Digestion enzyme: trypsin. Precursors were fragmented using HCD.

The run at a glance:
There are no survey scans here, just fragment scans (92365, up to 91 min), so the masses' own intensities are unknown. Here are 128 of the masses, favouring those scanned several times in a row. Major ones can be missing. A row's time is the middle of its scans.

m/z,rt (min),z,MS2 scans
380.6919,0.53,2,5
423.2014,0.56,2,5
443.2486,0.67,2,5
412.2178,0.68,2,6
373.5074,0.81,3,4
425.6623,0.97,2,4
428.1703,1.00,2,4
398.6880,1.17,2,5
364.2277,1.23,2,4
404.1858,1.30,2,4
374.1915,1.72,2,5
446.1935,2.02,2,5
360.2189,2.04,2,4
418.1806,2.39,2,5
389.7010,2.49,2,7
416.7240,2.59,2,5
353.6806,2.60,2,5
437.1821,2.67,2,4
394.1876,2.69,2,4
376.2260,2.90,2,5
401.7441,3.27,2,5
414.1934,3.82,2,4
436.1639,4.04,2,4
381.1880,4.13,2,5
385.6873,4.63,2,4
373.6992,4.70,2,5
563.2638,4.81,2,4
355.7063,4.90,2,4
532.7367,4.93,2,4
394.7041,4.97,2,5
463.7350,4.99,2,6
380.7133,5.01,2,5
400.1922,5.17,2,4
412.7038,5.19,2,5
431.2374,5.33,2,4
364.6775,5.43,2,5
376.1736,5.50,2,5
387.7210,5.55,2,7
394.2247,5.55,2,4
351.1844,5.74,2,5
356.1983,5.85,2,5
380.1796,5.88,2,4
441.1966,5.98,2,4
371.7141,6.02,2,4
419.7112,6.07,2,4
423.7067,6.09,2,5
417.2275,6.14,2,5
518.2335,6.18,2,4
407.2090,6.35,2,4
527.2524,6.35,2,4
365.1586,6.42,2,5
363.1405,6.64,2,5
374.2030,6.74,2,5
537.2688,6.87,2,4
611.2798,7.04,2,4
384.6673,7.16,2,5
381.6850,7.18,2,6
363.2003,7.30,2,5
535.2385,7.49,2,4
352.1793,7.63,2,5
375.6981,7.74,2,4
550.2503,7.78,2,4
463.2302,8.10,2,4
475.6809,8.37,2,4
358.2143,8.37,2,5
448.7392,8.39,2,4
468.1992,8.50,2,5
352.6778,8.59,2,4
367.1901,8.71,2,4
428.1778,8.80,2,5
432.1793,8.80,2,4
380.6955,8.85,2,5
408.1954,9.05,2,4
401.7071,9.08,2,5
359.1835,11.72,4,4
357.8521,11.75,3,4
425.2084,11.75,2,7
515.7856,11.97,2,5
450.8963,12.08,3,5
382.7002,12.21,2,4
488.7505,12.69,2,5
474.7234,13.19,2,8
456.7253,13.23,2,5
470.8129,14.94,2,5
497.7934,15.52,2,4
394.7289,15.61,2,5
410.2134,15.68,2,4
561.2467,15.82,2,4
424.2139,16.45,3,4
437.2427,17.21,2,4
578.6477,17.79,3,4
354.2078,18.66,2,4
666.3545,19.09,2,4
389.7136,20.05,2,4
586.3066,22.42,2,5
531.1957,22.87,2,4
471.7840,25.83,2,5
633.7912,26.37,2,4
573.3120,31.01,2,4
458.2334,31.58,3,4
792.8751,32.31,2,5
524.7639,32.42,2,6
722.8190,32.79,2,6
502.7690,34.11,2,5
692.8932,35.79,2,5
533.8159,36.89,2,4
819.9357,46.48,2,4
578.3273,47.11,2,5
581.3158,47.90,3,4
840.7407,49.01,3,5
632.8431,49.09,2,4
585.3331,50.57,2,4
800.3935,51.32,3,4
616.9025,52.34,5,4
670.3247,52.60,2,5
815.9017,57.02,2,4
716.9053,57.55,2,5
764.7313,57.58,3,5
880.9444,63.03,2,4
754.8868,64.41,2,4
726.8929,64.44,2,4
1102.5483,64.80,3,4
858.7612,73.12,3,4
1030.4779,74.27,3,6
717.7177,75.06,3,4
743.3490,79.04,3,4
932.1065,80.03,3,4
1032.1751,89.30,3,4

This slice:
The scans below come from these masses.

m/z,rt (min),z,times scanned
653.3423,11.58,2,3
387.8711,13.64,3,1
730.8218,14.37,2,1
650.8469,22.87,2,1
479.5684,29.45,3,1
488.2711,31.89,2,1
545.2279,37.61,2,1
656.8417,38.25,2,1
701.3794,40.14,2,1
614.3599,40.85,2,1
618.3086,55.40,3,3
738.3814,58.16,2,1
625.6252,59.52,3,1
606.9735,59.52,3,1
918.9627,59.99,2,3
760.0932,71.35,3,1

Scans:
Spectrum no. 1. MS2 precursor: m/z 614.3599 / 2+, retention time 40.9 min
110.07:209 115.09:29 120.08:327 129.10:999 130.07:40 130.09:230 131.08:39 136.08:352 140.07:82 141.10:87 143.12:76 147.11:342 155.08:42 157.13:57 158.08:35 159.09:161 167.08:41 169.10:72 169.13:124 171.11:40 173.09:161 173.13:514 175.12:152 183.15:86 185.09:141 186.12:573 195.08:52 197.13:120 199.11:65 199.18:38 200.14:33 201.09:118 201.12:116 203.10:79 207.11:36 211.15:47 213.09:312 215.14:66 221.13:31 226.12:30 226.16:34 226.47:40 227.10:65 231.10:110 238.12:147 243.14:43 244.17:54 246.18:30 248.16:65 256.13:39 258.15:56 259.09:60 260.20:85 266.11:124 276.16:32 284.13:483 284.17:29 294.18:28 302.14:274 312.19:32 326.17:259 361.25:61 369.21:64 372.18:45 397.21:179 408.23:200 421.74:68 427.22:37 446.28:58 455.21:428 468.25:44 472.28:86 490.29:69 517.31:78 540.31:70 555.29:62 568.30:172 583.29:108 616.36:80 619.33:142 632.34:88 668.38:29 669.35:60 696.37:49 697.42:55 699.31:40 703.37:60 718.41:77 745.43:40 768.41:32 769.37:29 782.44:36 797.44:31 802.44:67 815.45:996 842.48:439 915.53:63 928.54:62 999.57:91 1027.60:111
Top candidate: SIGKPLDAWLK (confidence 99%)
Peak assignments: y1 = 147.11; y2 = 260.20; y3 = 446.28; y4 = 517.31; y5 = 632.34; y6 = 745.43; y7 = 842.48; y7 2+ = 421.74; y9 = 1027.60; b2 = 201.12; b3 = 258.15; b8 = 782.44; y1-H2O = 129.10; y1-NH3 = 130.09; b4-NH3 = 369.21; a2 = 173.13; W immonium = 159.09

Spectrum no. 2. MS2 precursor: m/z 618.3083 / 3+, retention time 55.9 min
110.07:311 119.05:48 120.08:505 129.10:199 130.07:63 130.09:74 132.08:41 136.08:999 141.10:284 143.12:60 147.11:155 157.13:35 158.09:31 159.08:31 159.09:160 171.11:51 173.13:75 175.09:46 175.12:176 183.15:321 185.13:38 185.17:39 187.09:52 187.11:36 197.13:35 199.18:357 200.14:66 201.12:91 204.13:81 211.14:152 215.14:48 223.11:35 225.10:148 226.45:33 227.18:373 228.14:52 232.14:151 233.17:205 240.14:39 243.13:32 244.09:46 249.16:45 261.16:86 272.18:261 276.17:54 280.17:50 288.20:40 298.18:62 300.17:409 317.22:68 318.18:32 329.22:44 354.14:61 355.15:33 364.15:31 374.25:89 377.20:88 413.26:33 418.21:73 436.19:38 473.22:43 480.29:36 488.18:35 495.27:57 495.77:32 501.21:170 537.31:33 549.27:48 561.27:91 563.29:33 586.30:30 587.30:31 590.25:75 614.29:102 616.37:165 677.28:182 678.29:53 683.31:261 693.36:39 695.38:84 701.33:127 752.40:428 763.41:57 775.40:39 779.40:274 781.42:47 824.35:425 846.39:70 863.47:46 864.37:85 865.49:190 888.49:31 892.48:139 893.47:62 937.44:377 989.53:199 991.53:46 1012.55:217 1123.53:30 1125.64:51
Top candidate: HSEFISYPISLW[Oxidation]TEK (confidence 75%)
Peak assignments: y1 = 147.11; y3 = 377.20; y6 = 779.40; y7 = 892.48; y8 = 989.53; y8 2+ = 495.27; b2 = 225.10; b3 = 354.14; b4 = 501.21; b5 = 614.29; b6 = 701.33; y1-H2O = 129.10; y1-NH3 = 130.09; y2-NH3 2+ = 130.07; y4-H2O = 561.27; b6-H2O = 683.31; b7-H2O = 846.39; a4 = 473.22; a5 = 586.30; internal-PIS-H2O = 280.17; internal-PIS = 298.18; internal-SEF = 364.15; H immonium = 110.07; F immonium = 120.08; Y immonium = 136.08; W immonium = 159.09

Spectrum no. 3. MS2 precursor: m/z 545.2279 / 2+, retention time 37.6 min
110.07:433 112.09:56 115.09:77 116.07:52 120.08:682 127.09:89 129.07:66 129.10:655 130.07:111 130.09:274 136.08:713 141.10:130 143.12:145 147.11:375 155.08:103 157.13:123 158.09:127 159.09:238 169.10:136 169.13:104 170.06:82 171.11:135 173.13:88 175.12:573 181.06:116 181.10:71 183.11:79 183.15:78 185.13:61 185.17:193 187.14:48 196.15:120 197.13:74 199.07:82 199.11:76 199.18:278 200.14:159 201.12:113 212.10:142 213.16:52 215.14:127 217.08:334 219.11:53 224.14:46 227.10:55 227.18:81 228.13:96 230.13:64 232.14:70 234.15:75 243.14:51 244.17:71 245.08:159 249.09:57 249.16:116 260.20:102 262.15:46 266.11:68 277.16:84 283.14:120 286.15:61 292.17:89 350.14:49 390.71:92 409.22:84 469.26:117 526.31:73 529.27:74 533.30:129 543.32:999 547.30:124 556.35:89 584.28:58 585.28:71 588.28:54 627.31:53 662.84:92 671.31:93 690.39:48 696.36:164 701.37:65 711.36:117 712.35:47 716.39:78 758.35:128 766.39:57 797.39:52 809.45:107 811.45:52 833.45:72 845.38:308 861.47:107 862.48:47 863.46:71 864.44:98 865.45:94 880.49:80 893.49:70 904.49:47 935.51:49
Top candidate: DESSSDFFR (confidence 90%)
Peak assignments: y1 = 175.12; y3 = 469.26; y4 = 584.28; y5 = 671.31; y6 = 758.35; y7 = 845.38; b2 = 245.08; y1-NH3 = 158.09; a2 = 217.08; R-NH3 immonium = 112.09; F immonium = 120.08

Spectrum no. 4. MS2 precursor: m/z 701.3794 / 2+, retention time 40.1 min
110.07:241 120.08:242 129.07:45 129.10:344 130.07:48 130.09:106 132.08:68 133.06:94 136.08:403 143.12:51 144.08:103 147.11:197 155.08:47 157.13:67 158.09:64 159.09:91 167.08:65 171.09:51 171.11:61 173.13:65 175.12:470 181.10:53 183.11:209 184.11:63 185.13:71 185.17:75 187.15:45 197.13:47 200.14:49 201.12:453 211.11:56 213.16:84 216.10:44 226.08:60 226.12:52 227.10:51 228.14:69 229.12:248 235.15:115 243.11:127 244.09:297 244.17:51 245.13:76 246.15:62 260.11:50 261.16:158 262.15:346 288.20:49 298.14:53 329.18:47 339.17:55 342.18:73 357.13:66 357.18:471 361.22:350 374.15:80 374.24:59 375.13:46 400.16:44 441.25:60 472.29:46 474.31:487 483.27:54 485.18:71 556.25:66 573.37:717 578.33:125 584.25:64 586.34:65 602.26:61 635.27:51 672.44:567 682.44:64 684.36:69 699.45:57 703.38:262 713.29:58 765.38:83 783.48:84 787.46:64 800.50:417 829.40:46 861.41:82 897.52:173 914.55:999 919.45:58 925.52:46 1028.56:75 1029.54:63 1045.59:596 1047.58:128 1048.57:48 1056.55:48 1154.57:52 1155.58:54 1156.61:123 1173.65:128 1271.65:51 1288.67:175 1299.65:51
Top candidate: IDQMNQVVIVSR (confidence 99%)
Peak assignments: y1 = 175.12; y2 = 262.15; y3 = 361.22; y4 = 474.31; y5 = 573.37; y6 = 672.44; y7 = 800.50; y8 = 914.55; y9 = 1045.59; y10 = 1173.65; y11 = 1288.67; b2 = 229.12; b3 = 357.18; b5 = 602.26; y1-NH3 = 158.09; y2-NH3 = 245.13; y8-NH3 = 897.52; y9-NH3 = 1028.56; y10-H2O 2+ = 578.33; y11-NH3 = 1271.65; b2-H2O = 211.11; b3-H2O = 339.17; b5-H2O = 584.25; b6-NH3 = 713.29; a2 = 201.12; a3 = 329.18; internal-VI-CO = 185.17; internal-QV-CO = 200.14; internal-VI = 213.16; internal-DQ-CO = 216.10; internal-QV = 228.14; internal-NQ = 243.11; internal-DQ = 244.09; internal-QM = 260.11; internal-NQV = 342.18; internal-QMN = 374.15; internal-DQM = 375.13

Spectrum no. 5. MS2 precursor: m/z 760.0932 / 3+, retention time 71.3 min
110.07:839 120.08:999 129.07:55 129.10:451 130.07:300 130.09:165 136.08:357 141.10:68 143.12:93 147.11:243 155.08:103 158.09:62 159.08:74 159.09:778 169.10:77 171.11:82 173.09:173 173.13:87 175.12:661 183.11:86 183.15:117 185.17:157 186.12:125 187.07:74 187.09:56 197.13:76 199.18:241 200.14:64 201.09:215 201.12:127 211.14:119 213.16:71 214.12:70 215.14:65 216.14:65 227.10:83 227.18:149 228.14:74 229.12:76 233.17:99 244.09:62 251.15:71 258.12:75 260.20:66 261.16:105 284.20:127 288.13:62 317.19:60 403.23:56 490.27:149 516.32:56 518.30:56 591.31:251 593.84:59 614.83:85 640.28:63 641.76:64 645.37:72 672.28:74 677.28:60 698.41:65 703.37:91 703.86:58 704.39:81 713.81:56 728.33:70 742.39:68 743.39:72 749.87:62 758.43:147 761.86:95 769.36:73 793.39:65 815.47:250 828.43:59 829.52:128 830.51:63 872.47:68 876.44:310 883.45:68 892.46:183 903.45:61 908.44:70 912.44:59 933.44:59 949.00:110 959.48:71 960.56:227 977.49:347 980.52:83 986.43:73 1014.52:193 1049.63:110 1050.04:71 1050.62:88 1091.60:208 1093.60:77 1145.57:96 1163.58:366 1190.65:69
Top candidate: none found

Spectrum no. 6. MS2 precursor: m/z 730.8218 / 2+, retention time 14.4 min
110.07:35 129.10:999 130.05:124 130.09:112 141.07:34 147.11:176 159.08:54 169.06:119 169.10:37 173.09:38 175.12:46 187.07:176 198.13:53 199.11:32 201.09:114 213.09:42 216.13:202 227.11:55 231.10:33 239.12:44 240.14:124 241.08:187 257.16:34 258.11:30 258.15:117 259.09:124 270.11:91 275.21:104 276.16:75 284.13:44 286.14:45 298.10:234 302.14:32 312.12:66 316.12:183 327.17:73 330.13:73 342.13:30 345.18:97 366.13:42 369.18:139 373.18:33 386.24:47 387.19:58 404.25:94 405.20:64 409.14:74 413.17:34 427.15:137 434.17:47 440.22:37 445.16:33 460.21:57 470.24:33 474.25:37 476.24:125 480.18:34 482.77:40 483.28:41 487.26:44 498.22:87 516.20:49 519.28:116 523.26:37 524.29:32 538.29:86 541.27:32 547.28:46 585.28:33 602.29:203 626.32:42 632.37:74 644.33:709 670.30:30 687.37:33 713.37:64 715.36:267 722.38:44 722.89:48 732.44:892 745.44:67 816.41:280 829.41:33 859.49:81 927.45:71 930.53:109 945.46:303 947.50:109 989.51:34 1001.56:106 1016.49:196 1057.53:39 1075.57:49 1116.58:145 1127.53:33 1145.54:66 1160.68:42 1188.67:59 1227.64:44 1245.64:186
Top candidate: EGEEAETAPAAEEK (confidence 99%)
Peak assignments: y1 = 147.11; y2 = 276.16; y3 = 405.20; y4 = 476.24; y5 = 547.28; y6 = 644.33; y7 = 715.36; y8 = 816.41; y9 = 945.46; y10 = 1016.49; y11 = 1145.54; b2 = 187.07; b3 = 316.12; b4 = 445.16; b5 = 516.20; y1-H2O = 129.10; y1-NH3 = 130.09; y2-H2O = 258.15; y3-H2O = 387.19; y6-H2O = 626.32; y9-H2O = 927.45; y11-H2O = 1127.53; b2-H2O = 169.06; b3-H2O = 298.10; b4-H2O = 427.15; a2 = 159.08; internal-APA = 240.14; internal-AET-H2O = 284.13; internal-AET = 302.14; internal-EEA-H2O = 312.12; internal-EEA = 330.13; internal-AETA = 373.18

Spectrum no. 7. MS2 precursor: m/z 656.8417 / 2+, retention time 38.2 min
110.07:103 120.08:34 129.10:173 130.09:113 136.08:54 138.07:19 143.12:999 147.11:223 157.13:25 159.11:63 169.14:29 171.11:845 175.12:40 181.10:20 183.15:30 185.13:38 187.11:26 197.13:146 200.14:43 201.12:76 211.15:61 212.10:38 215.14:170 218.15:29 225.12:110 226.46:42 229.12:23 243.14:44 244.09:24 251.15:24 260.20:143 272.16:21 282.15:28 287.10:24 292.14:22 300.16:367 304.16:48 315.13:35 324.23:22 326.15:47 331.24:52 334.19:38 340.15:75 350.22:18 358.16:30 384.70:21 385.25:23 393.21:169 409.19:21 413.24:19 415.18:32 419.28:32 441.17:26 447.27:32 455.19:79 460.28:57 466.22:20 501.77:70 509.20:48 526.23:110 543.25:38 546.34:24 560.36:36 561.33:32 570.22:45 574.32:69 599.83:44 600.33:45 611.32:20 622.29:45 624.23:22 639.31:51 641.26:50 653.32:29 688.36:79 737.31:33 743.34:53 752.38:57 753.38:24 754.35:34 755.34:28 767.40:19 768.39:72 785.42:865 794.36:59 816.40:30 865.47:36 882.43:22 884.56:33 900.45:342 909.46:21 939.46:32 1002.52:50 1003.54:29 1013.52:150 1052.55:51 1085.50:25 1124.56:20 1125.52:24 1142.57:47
Top candidate: GLEIDPNNEALK (confidence 99%)
Peak assignments: y1 = 147.11; y2 = 260.20; y3 = 331.24; y4 = 460.28; y5 = 574.32; y6 = 688.36; y7 = 785.42; y7 2+ = 393.21; y8 = 900.45; y9 = 1013.52; y10 = 1142.57; b2 = 171.11; b3 = 300.16; b4 = 413.24; y1-H2O = 129.10; y1-NH3 = 130.09; y7-H2O = 767.40; y7-NH3 = 768.39; y7-NH3 2+ = 384.70; y8-H2O = 882.43; y10-H2O = 1124.56; b3-H2O = 282.15; a2 = 143.12; a3 = 272.16; a4 = 385.25; internal-AL-CO = 157.13; internal-AL = 185.13; internal-ID-CO = 201.12; internal-PN = 212.10; internal-LE-CO = 215.14; internal-LE-H2O = 225.12; internal-ID = 229.12; internal-LE = 243.14; internal-NE = 244.09; internal-NEA = 315.13; internal-PNN = 326.15; internal-EID-H2O = 340.15; internal-EID = 358.16; internal-PNNEA = 526.23; internal-PNNEAL = 639.31

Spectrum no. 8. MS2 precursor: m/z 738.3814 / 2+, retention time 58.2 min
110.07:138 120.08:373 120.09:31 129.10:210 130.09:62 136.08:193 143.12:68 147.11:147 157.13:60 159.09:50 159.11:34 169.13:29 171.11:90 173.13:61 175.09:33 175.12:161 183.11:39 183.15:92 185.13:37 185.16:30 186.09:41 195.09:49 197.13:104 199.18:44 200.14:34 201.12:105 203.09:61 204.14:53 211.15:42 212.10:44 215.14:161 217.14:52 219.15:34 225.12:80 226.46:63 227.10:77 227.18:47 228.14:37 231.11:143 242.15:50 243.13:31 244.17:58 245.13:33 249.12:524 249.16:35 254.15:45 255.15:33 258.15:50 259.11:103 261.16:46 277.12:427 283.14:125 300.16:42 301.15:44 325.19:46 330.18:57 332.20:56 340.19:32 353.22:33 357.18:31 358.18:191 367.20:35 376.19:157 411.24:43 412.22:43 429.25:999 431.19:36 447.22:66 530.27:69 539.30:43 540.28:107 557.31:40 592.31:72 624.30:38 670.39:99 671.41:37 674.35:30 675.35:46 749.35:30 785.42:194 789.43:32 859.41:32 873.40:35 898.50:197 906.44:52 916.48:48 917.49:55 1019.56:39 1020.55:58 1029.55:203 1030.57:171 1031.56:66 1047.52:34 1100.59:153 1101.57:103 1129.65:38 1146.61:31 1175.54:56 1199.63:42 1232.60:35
Top candidate: EFVAMLDLQPGQK (confidence 99%)
Peak assignments: y1 = 147.11; y3 = 332.20; y4 = 429.25; y5 = 557.31; y6 = 670.39; y7 = 785.42; y8 = 898.50; y9 = 1029.55; y10 = 1100.59; b2 = 277.12; b3 = 376.19; b4 = 447.22; b9 = 1047.52; y1-H2O = 129.10; y1-NH3 = 130.09; y2-NH3 = 258.15; y4-H2O = 411.24; y4-NH3 = 412.22; y5-NH3 = 540.28; b2-H2O = 259.11; b3-H2O = 358.18; a2 = 249.12; internal-VA-CO = 143.12; internal-VA = 171.11; internal-AM-CO = 175.09; internal-GQ = 186.09; internal-AM = 203.09; internal-ML-CO = 217.14; internal-LQ = 242.15; internal-ML = 245.13; internal-QPG = 283.14; internal-DLQ = 357.18; F immonium = 120.08

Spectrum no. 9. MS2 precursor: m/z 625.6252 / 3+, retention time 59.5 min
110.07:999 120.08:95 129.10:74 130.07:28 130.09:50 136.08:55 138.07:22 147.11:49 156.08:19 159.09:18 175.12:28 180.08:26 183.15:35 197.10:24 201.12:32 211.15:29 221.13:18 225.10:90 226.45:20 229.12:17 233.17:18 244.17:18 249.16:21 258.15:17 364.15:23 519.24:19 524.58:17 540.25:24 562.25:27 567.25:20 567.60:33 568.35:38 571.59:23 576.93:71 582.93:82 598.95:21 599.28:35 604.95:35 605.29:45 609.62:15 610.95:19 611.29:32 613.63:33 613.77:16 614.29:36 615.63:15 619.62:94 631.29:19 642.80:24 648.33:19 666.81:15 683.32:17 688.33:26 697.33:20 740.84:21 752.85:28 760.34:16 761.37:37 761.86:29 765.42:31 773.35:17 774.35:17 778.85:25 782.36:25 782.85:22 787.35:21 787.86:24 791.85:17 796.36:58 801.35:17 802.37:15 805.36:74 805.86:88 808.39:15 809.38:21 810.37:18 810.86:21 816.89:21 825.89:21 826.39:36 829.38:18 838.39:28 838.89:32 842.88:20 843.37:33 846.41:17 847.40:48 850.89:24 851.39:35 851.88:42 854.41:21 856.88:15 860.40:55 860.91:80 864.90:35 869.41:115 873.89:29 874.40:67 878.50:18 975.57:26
Top candidate: not identified

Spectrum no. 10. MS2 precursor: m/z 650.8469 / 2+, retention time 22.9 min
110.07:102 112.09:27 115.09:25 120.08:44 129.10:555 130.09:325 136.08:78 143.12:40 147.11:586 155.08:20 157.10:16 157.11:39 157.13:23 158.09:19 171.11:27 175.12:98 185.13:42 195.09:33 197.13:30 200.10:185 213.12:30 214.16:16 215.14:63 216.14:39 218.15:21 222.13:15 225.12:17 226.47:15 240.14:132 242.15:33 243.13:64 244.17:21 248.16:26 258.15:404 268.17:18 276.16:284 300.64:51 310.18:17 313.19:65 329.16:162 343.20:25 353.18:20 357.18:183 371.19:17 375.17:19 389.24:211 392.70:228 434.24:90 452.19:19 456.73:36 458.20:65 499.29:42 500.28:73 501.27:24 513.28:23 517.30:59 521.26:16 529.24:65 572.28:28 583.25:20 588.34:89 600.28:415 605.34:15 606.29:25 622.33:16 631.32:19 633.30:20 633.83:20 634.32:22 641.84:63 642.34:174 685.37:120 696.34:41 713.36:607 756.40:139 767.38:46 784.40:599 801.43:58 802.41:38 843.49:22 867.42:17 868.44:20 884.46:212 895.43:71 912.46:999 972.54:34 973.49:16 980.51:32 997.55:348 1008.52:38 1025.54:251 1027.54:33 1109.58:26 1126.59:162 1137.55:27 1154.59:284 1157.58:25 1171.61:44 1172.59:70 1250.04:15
Top candidate: RGDEAALAQLEK (confidence 99%)
Peak assignments: y1 = 147.11; y2 = 276.16; y3 = 389.24; y4 = 517.30; y5 = 588.34; y8 = 843.49; y9 = 972.54; b3 = 329.16; b4 = 458.20; b5 = 529.24; b6 = 600.28; b6 2+ = 300.64; b7 = 713.36; b7 2+ = 357.18; b8 = 784.40; b8 2+ = 392.70; b9 = 912.46; b9 2+ = 456.73; b10 = 1025.54; b10 2+ = 513.28; b11 = 1154.59; y1-H2O = 129.10; y1-NH3 = 130.09; y2-H2O = 258.15; y4-H2O = 499.29; y4-NH3 = 500.28; y11-H2O = 1126.59; b6-NH3 = 583.25; b7-NH3 = 696.34; b8-NH3 = 767.38; b9-NH3 = 895.43; b10-NH3 = 1008.52; b11-NH3 = 1137.55; a6 = 572.28; a7 = 685.37; a8 = 756.40; a9 = 884.46; a10 = 997.55; precursor-H2O 2+ = 641.84; precursor-NH3 2+ = 642.34; internal-AL-CO = 157.13; internal-AL = 185.13; internal-AQ = 200.10; internal-QL-CO = 214.16; internal-LE-CO = 215.14; internal-LE-H2O = 225.12; internal-QL = 242.15; internal-LE = 243.13; internal-LAQ = 313.19; internal-QLE-H2O = 353.18; internal-QLE = 371.19; R-NH3 immonium = 112.09

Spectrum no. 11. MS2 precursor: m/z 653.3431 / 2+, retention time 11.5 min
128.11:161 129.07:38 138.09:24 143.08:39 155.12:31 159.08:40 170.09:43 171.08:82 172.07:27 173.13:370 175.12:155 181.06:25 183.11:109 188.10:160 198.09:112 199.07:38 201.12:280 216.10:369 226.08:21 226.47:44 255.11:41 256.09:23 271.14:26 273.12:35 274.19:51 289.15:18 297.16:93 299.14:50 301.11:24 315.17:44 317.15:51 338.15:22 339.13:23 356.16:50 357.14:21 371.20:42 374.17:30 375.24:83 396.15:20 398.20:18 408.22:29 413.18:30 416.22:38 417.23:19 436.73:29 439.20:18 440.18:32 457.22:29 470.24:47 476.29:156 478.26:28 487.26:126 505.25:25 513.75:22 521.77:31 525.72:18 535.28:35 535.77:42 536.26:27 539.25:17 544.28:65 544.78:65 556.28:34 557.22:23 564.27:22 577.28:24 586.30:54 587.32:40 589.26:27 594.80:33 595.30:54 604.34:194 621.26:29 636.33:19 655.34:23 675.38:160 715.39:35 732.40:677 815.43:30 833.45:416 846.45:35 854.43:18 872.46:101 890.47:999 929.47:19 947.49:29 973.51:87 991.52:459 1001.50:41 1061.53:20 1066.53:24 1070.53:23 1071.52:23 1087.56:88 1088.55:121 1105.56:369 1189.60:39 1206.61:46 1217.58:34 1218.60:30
Top candidate: VTNTGTGAQTTVR (confidence 99%)
Peak assignments: y1 = 175.12; y2 = 274.19; y3 = 375.24; y4 = 476.29; y5 = 604.34; y6 = 675.38; y7 = 732.40; y8 = 833.45; y8 2+ = 417.23; y9 = 890.47; y10 = 991.52; y11 = 1105.56; y12 = 1206.61; b2 = 201.12; b3 = 315.17; b4 = 416.22; y5-NH3 = 587.32; y8-H2O 2+ = 408.22; y9-H2O = 872.46; y9-H2O 2+ = 436.73; y10-H2O = 973.51; y10-H2O 2+ = 487.26; y11-H2O = 1087.56; y11-H2O 2+ = 544.28; y11-NH3 2+ = 544.78; y12-H2O 2+ = 594.80; y12-NH3 2+ = 595.30; b2-H2O = 183.11; b3-H2O = 297.16; b4-H2O = 398.20; b6-H2O = 556.28; a2 = 173.13; internal-GA = 129.07; internal-TG = 159.08; internal-TN-CO = 188.10; internal-TN-H2O = 198.09; internal-TN = 216.10; internal-NTG-H2O = 255.11; internal-NTG = 273.12; internal-TNT-H2O = 299.14; internal-TNT = 317.15; internal-TNTG = 374.17

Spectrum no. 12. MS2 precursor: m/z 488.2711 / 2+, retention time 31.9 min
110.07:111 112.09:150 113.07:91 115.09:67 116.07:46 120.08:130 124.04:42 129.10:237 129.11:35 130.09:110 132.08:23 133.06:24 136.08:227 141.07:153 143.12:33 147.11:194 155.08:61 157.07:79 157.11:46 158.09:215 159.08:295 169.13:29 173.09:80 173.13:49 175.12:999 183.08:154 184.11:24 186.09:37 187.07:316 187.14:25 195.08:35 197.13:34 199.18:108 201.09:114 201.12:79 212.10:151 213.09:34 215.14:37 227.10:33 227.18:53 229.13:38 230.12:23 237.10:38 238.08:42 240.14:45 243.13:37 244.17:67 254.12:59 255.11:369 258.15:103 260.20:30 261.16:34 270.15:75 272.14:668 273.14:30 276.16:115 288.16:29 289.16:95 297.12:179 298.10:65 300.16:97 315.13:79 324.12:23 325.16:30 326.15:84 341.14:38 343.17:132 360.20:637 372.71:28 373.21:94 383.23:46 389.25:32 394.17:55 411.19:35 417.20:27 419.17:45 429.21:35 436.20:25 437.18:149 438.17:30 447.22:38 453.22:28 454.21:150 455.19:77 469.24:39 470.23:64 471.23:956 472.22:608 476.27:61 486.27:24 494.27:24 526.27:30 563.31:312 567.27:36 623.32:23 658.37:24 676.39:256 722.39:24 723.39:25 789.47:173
Top candidate: GELLSSIEK (confidence 99%)
Peak assignments: y1 = 147.11; y2 = 276.16; y3 = 389.25; y4 = 476.27; y5 = 563.31; y6 = 676.39; y7 = 789.47; b2 = 187.07; b3 = 300.16; y1-H2O = 129.10; y1-NH3 = 130.09; y2-H2O = 258.15; y6-H2O = 658.37; a2 = 159.08

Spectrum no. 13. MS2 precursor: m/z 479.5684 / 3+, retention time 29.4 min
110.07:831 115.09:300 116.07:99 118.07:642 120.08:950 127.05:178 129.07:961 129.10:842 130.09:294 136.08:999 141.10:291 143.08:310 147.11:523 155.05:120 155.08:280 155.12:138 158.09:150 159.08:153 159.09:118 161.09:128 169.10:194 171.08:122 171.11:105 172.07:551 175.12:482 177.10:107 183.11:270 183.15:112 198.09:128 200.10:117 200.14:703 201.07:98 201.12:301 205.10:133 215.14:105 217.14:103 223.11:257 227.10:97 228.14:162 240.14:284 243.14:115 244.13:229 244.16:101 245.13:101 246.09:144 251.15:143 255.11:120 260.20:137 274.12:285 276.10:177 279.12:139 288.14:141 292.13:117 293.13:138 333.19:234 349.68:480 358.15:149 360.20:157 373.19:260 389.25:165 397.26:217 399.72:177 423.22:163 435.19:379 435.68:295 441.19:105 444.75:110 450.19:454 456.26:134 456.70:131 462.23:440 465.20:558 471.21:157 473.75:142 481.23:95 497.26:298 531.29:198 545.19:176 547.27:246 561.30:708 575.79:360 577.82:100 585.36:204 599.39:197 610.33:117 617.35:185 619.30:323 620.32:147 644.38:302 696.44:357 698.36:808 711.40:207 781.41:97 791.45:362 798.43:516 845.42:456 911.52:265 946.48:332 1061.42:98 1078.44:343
Top candidate: AGASGFTFHVEASR (confidence 99%)
Peak assignments: y1 = 175.12; y3 = 333.19; y4 = 462.23; y5 = 561.30; y6 = 698.36; y6 2+ = 349.68; y7 = 845.42; y7 2+ = 423.22; y8 = 946.48; y8 2+ = 473.75; y9 2+ = 547.27; y10 2+ = 575.79; y11 2+ = 619.30; b2 = 129.07; b3 = 200.10; y1-NH3 = 158.09; y2-NH3 = 245.13; y4-NH3 2+ = 223.11; internal-SGF = 292.13; H immonium = 110.07; F immonium = 120.08

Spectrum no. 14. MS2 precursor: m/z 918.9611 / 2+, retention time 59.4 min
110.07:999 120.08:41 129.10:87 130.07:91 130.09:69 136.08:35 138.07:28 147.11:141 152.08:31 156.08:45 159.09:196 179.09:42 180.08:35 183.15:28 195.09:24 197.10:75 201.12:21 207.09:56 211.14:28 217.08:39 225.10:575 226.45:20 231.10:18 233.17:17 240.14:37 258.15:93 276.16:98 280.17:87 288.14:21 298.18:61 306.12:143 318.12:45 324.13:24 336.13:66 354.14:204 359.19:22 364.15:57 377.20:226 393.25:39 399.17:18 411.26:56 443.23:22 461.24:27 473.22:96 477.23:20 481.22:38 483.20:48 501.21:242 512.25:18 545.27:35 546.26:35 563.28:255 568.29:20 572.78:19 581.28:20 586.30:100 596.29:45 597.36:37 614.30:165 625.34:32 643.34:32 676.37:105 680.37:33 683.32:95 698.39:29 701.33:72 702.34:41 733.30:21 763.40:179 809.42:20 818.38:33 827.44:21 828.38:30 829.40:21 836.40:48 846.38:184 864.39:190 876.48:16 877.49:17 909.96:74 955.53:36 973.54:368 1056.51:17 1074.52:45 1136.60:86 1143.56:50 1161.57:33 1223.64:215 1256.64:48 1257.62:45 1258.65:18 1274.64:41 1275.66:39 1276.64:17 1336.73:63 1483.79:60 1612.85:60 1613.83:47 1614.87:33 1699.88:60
Top candidate: HSEFISYPISLWTEK (confidence 99%)
Peak assignments: y1 = 147.11; y2 = 276.16; y3 = 377.20; y4 = 563.28; y5 = 676.37; y6 = 763.40; y7 = 876.48; y8 = 973.54; y9 = 1136.60; y10 = 1223.64; y11 = 1336.73; y12 = 1483.79; y14 = 1699.88; b2 = 225.10; b3 = 354.14; b4 = 501.21; b5 = 614.30; b6 = 701.33; b7 = 864.39; b8 2+ = 481.22; b9 = 1074.52; b10 = 1161.57; b10 2+ = 581.28; b11 = 1274.64; y1-H2O = 129.10; y1-NH3 = 130.09; y2-H2O = 258.15; y3-H2O = 359.19; y4-H2O = 545.27; y4-NH3 = 546.26; y8-H2O = 955.53; b2-H2O = 207.09; b3-H2O = 336.13; b4-H2O = 483.20; b6-H2O = 683.32; b7-H2O = 846.38; b9-H2O = 1056.51; b10-H2O = 1143.56; b11-H2O = 1256.64; a2 = 197.10; a4 = 473.22; a5 = 586.30; a7 = 836.40; precursor-H2O 2+ = 909.96; internal-PI-CO = 183.15; internal-IS = 201.12; internal-PI = 211.14; internal-SE = 217.08; internal-TE = 231.10; internal-PIS-H2O = 280.17; internal-WT = 288.14; internal-PIS = 298.18; internal-SEF = 364.15; internal-PISL = 411.26; internal-ISYP = 461.24; internal-SEFI = 477.23; internal-PISLWT = 698.39; H immonium = 110.07; F immonium = 120.08; Y immonium = 136.08; W immonium = 159.09; y7 iso1 = 877.49

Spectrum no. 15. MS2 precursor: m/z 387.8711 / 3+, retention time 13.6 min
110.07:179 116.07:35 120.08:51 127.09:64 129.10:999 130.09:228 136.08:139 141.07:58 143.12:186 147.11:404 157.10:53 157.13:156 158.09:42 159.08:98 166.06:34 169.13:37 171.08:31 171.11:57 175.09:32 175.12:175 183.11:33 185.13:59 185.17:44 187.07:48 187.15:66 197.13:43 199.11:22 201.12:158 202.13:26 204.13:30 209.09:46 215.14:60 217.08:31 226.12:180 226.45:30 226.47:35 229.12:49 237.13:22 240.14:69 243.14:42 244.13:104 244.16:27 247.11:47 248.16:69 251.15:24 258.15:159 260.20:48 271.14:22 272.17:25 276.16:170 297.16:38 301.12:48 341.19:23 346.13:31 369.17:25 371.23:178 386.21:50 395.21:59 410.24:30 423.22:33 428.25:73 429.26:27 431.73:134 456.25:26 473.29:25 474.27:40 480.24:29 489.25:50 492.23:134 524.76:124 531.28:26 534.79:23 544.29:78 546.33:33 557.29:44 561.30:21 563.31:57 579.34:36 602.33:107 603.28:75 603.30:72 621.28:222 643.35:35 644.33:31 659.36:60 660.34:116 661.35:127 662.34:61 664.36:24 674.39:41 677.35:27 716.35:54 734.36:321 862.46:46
Top candidate: LADKLESEEK (confidence 99%)
Peak assignments: y1 = 147.11; y2 = 276.16; y4 = 492.23; y5 = 621.28; y6 = 734.36; y7 = 862.46; y7 2+ = 431.73; y8 2+ = 489.25; y9 2+ = 524.76; b2 = 185.13; b4 = 428.25; y1-H2O = 129.10; y1-NH3 = 130.09; y2-H2O = 258.15; y6-H2O = 716.35; y7-NH3 2+ = 423.22; y8-H2O 2+ = 480.24; b4-H2O = 410.24; a2 = 157.13; internal-ESE = 346.13; internal-KLE = 371.23

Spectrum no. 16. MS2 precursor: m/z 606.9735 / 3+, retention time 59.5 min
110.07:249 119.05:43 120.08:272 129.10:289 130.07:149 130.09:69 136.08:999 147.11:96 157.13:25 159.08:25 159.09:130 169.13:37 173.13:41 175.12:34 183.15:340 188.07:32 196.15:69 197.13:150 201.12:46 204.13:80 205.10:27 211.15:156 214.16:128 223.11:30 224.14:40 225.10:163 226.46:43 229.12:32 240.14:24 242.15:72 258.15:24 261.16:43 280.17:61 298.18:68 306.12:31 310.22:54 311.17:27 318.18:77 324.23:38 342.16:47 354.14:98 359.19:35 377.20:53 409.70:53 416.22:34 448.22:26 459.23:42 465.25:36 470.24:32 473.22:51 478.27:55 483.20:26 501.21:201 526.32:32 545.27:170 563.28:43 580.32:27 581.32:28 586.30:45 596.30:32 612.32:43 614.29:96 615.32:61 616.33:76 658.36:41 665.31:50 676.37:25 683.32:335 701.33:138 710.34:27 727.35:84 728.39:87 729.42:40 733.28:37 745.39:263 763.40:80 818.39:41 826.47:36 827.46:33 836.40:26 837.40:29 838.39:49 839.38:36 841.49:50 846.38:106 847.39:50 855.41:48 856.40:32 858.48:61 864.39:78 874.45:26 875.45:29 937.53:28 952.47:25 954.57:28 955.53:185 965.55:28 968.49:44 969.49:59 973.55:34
Top candidate: unassigned

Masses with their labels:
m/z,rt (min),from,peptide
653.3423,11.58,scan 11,VTNTGTGAQTTVR
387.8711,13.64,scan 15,LADKLESEEK
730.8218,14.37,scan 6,EGEEAETAPAAEEK
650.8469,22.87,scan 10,RGDEAALAQLEK
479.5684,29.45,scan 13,AGASGFTFHVEASR
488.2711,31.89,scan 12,GELLSSIEK
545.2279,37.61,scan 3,DESSSDFFR
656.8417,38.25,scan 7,GLEIDPNNEALK
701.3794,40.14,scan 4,IDQMNQVVIVSR
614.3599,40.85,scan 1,SIGKPLDAWLK
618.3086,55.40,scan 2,HSEFISYPISLW[Oxidation]TEK (uncertain)
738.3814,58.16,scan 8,EFVAMLDLQPGQK
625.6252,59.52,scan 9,unknown
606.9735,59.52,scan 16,unknown
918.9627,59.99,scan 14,HSEFISYPISLWTEK
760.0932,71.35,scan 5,unknown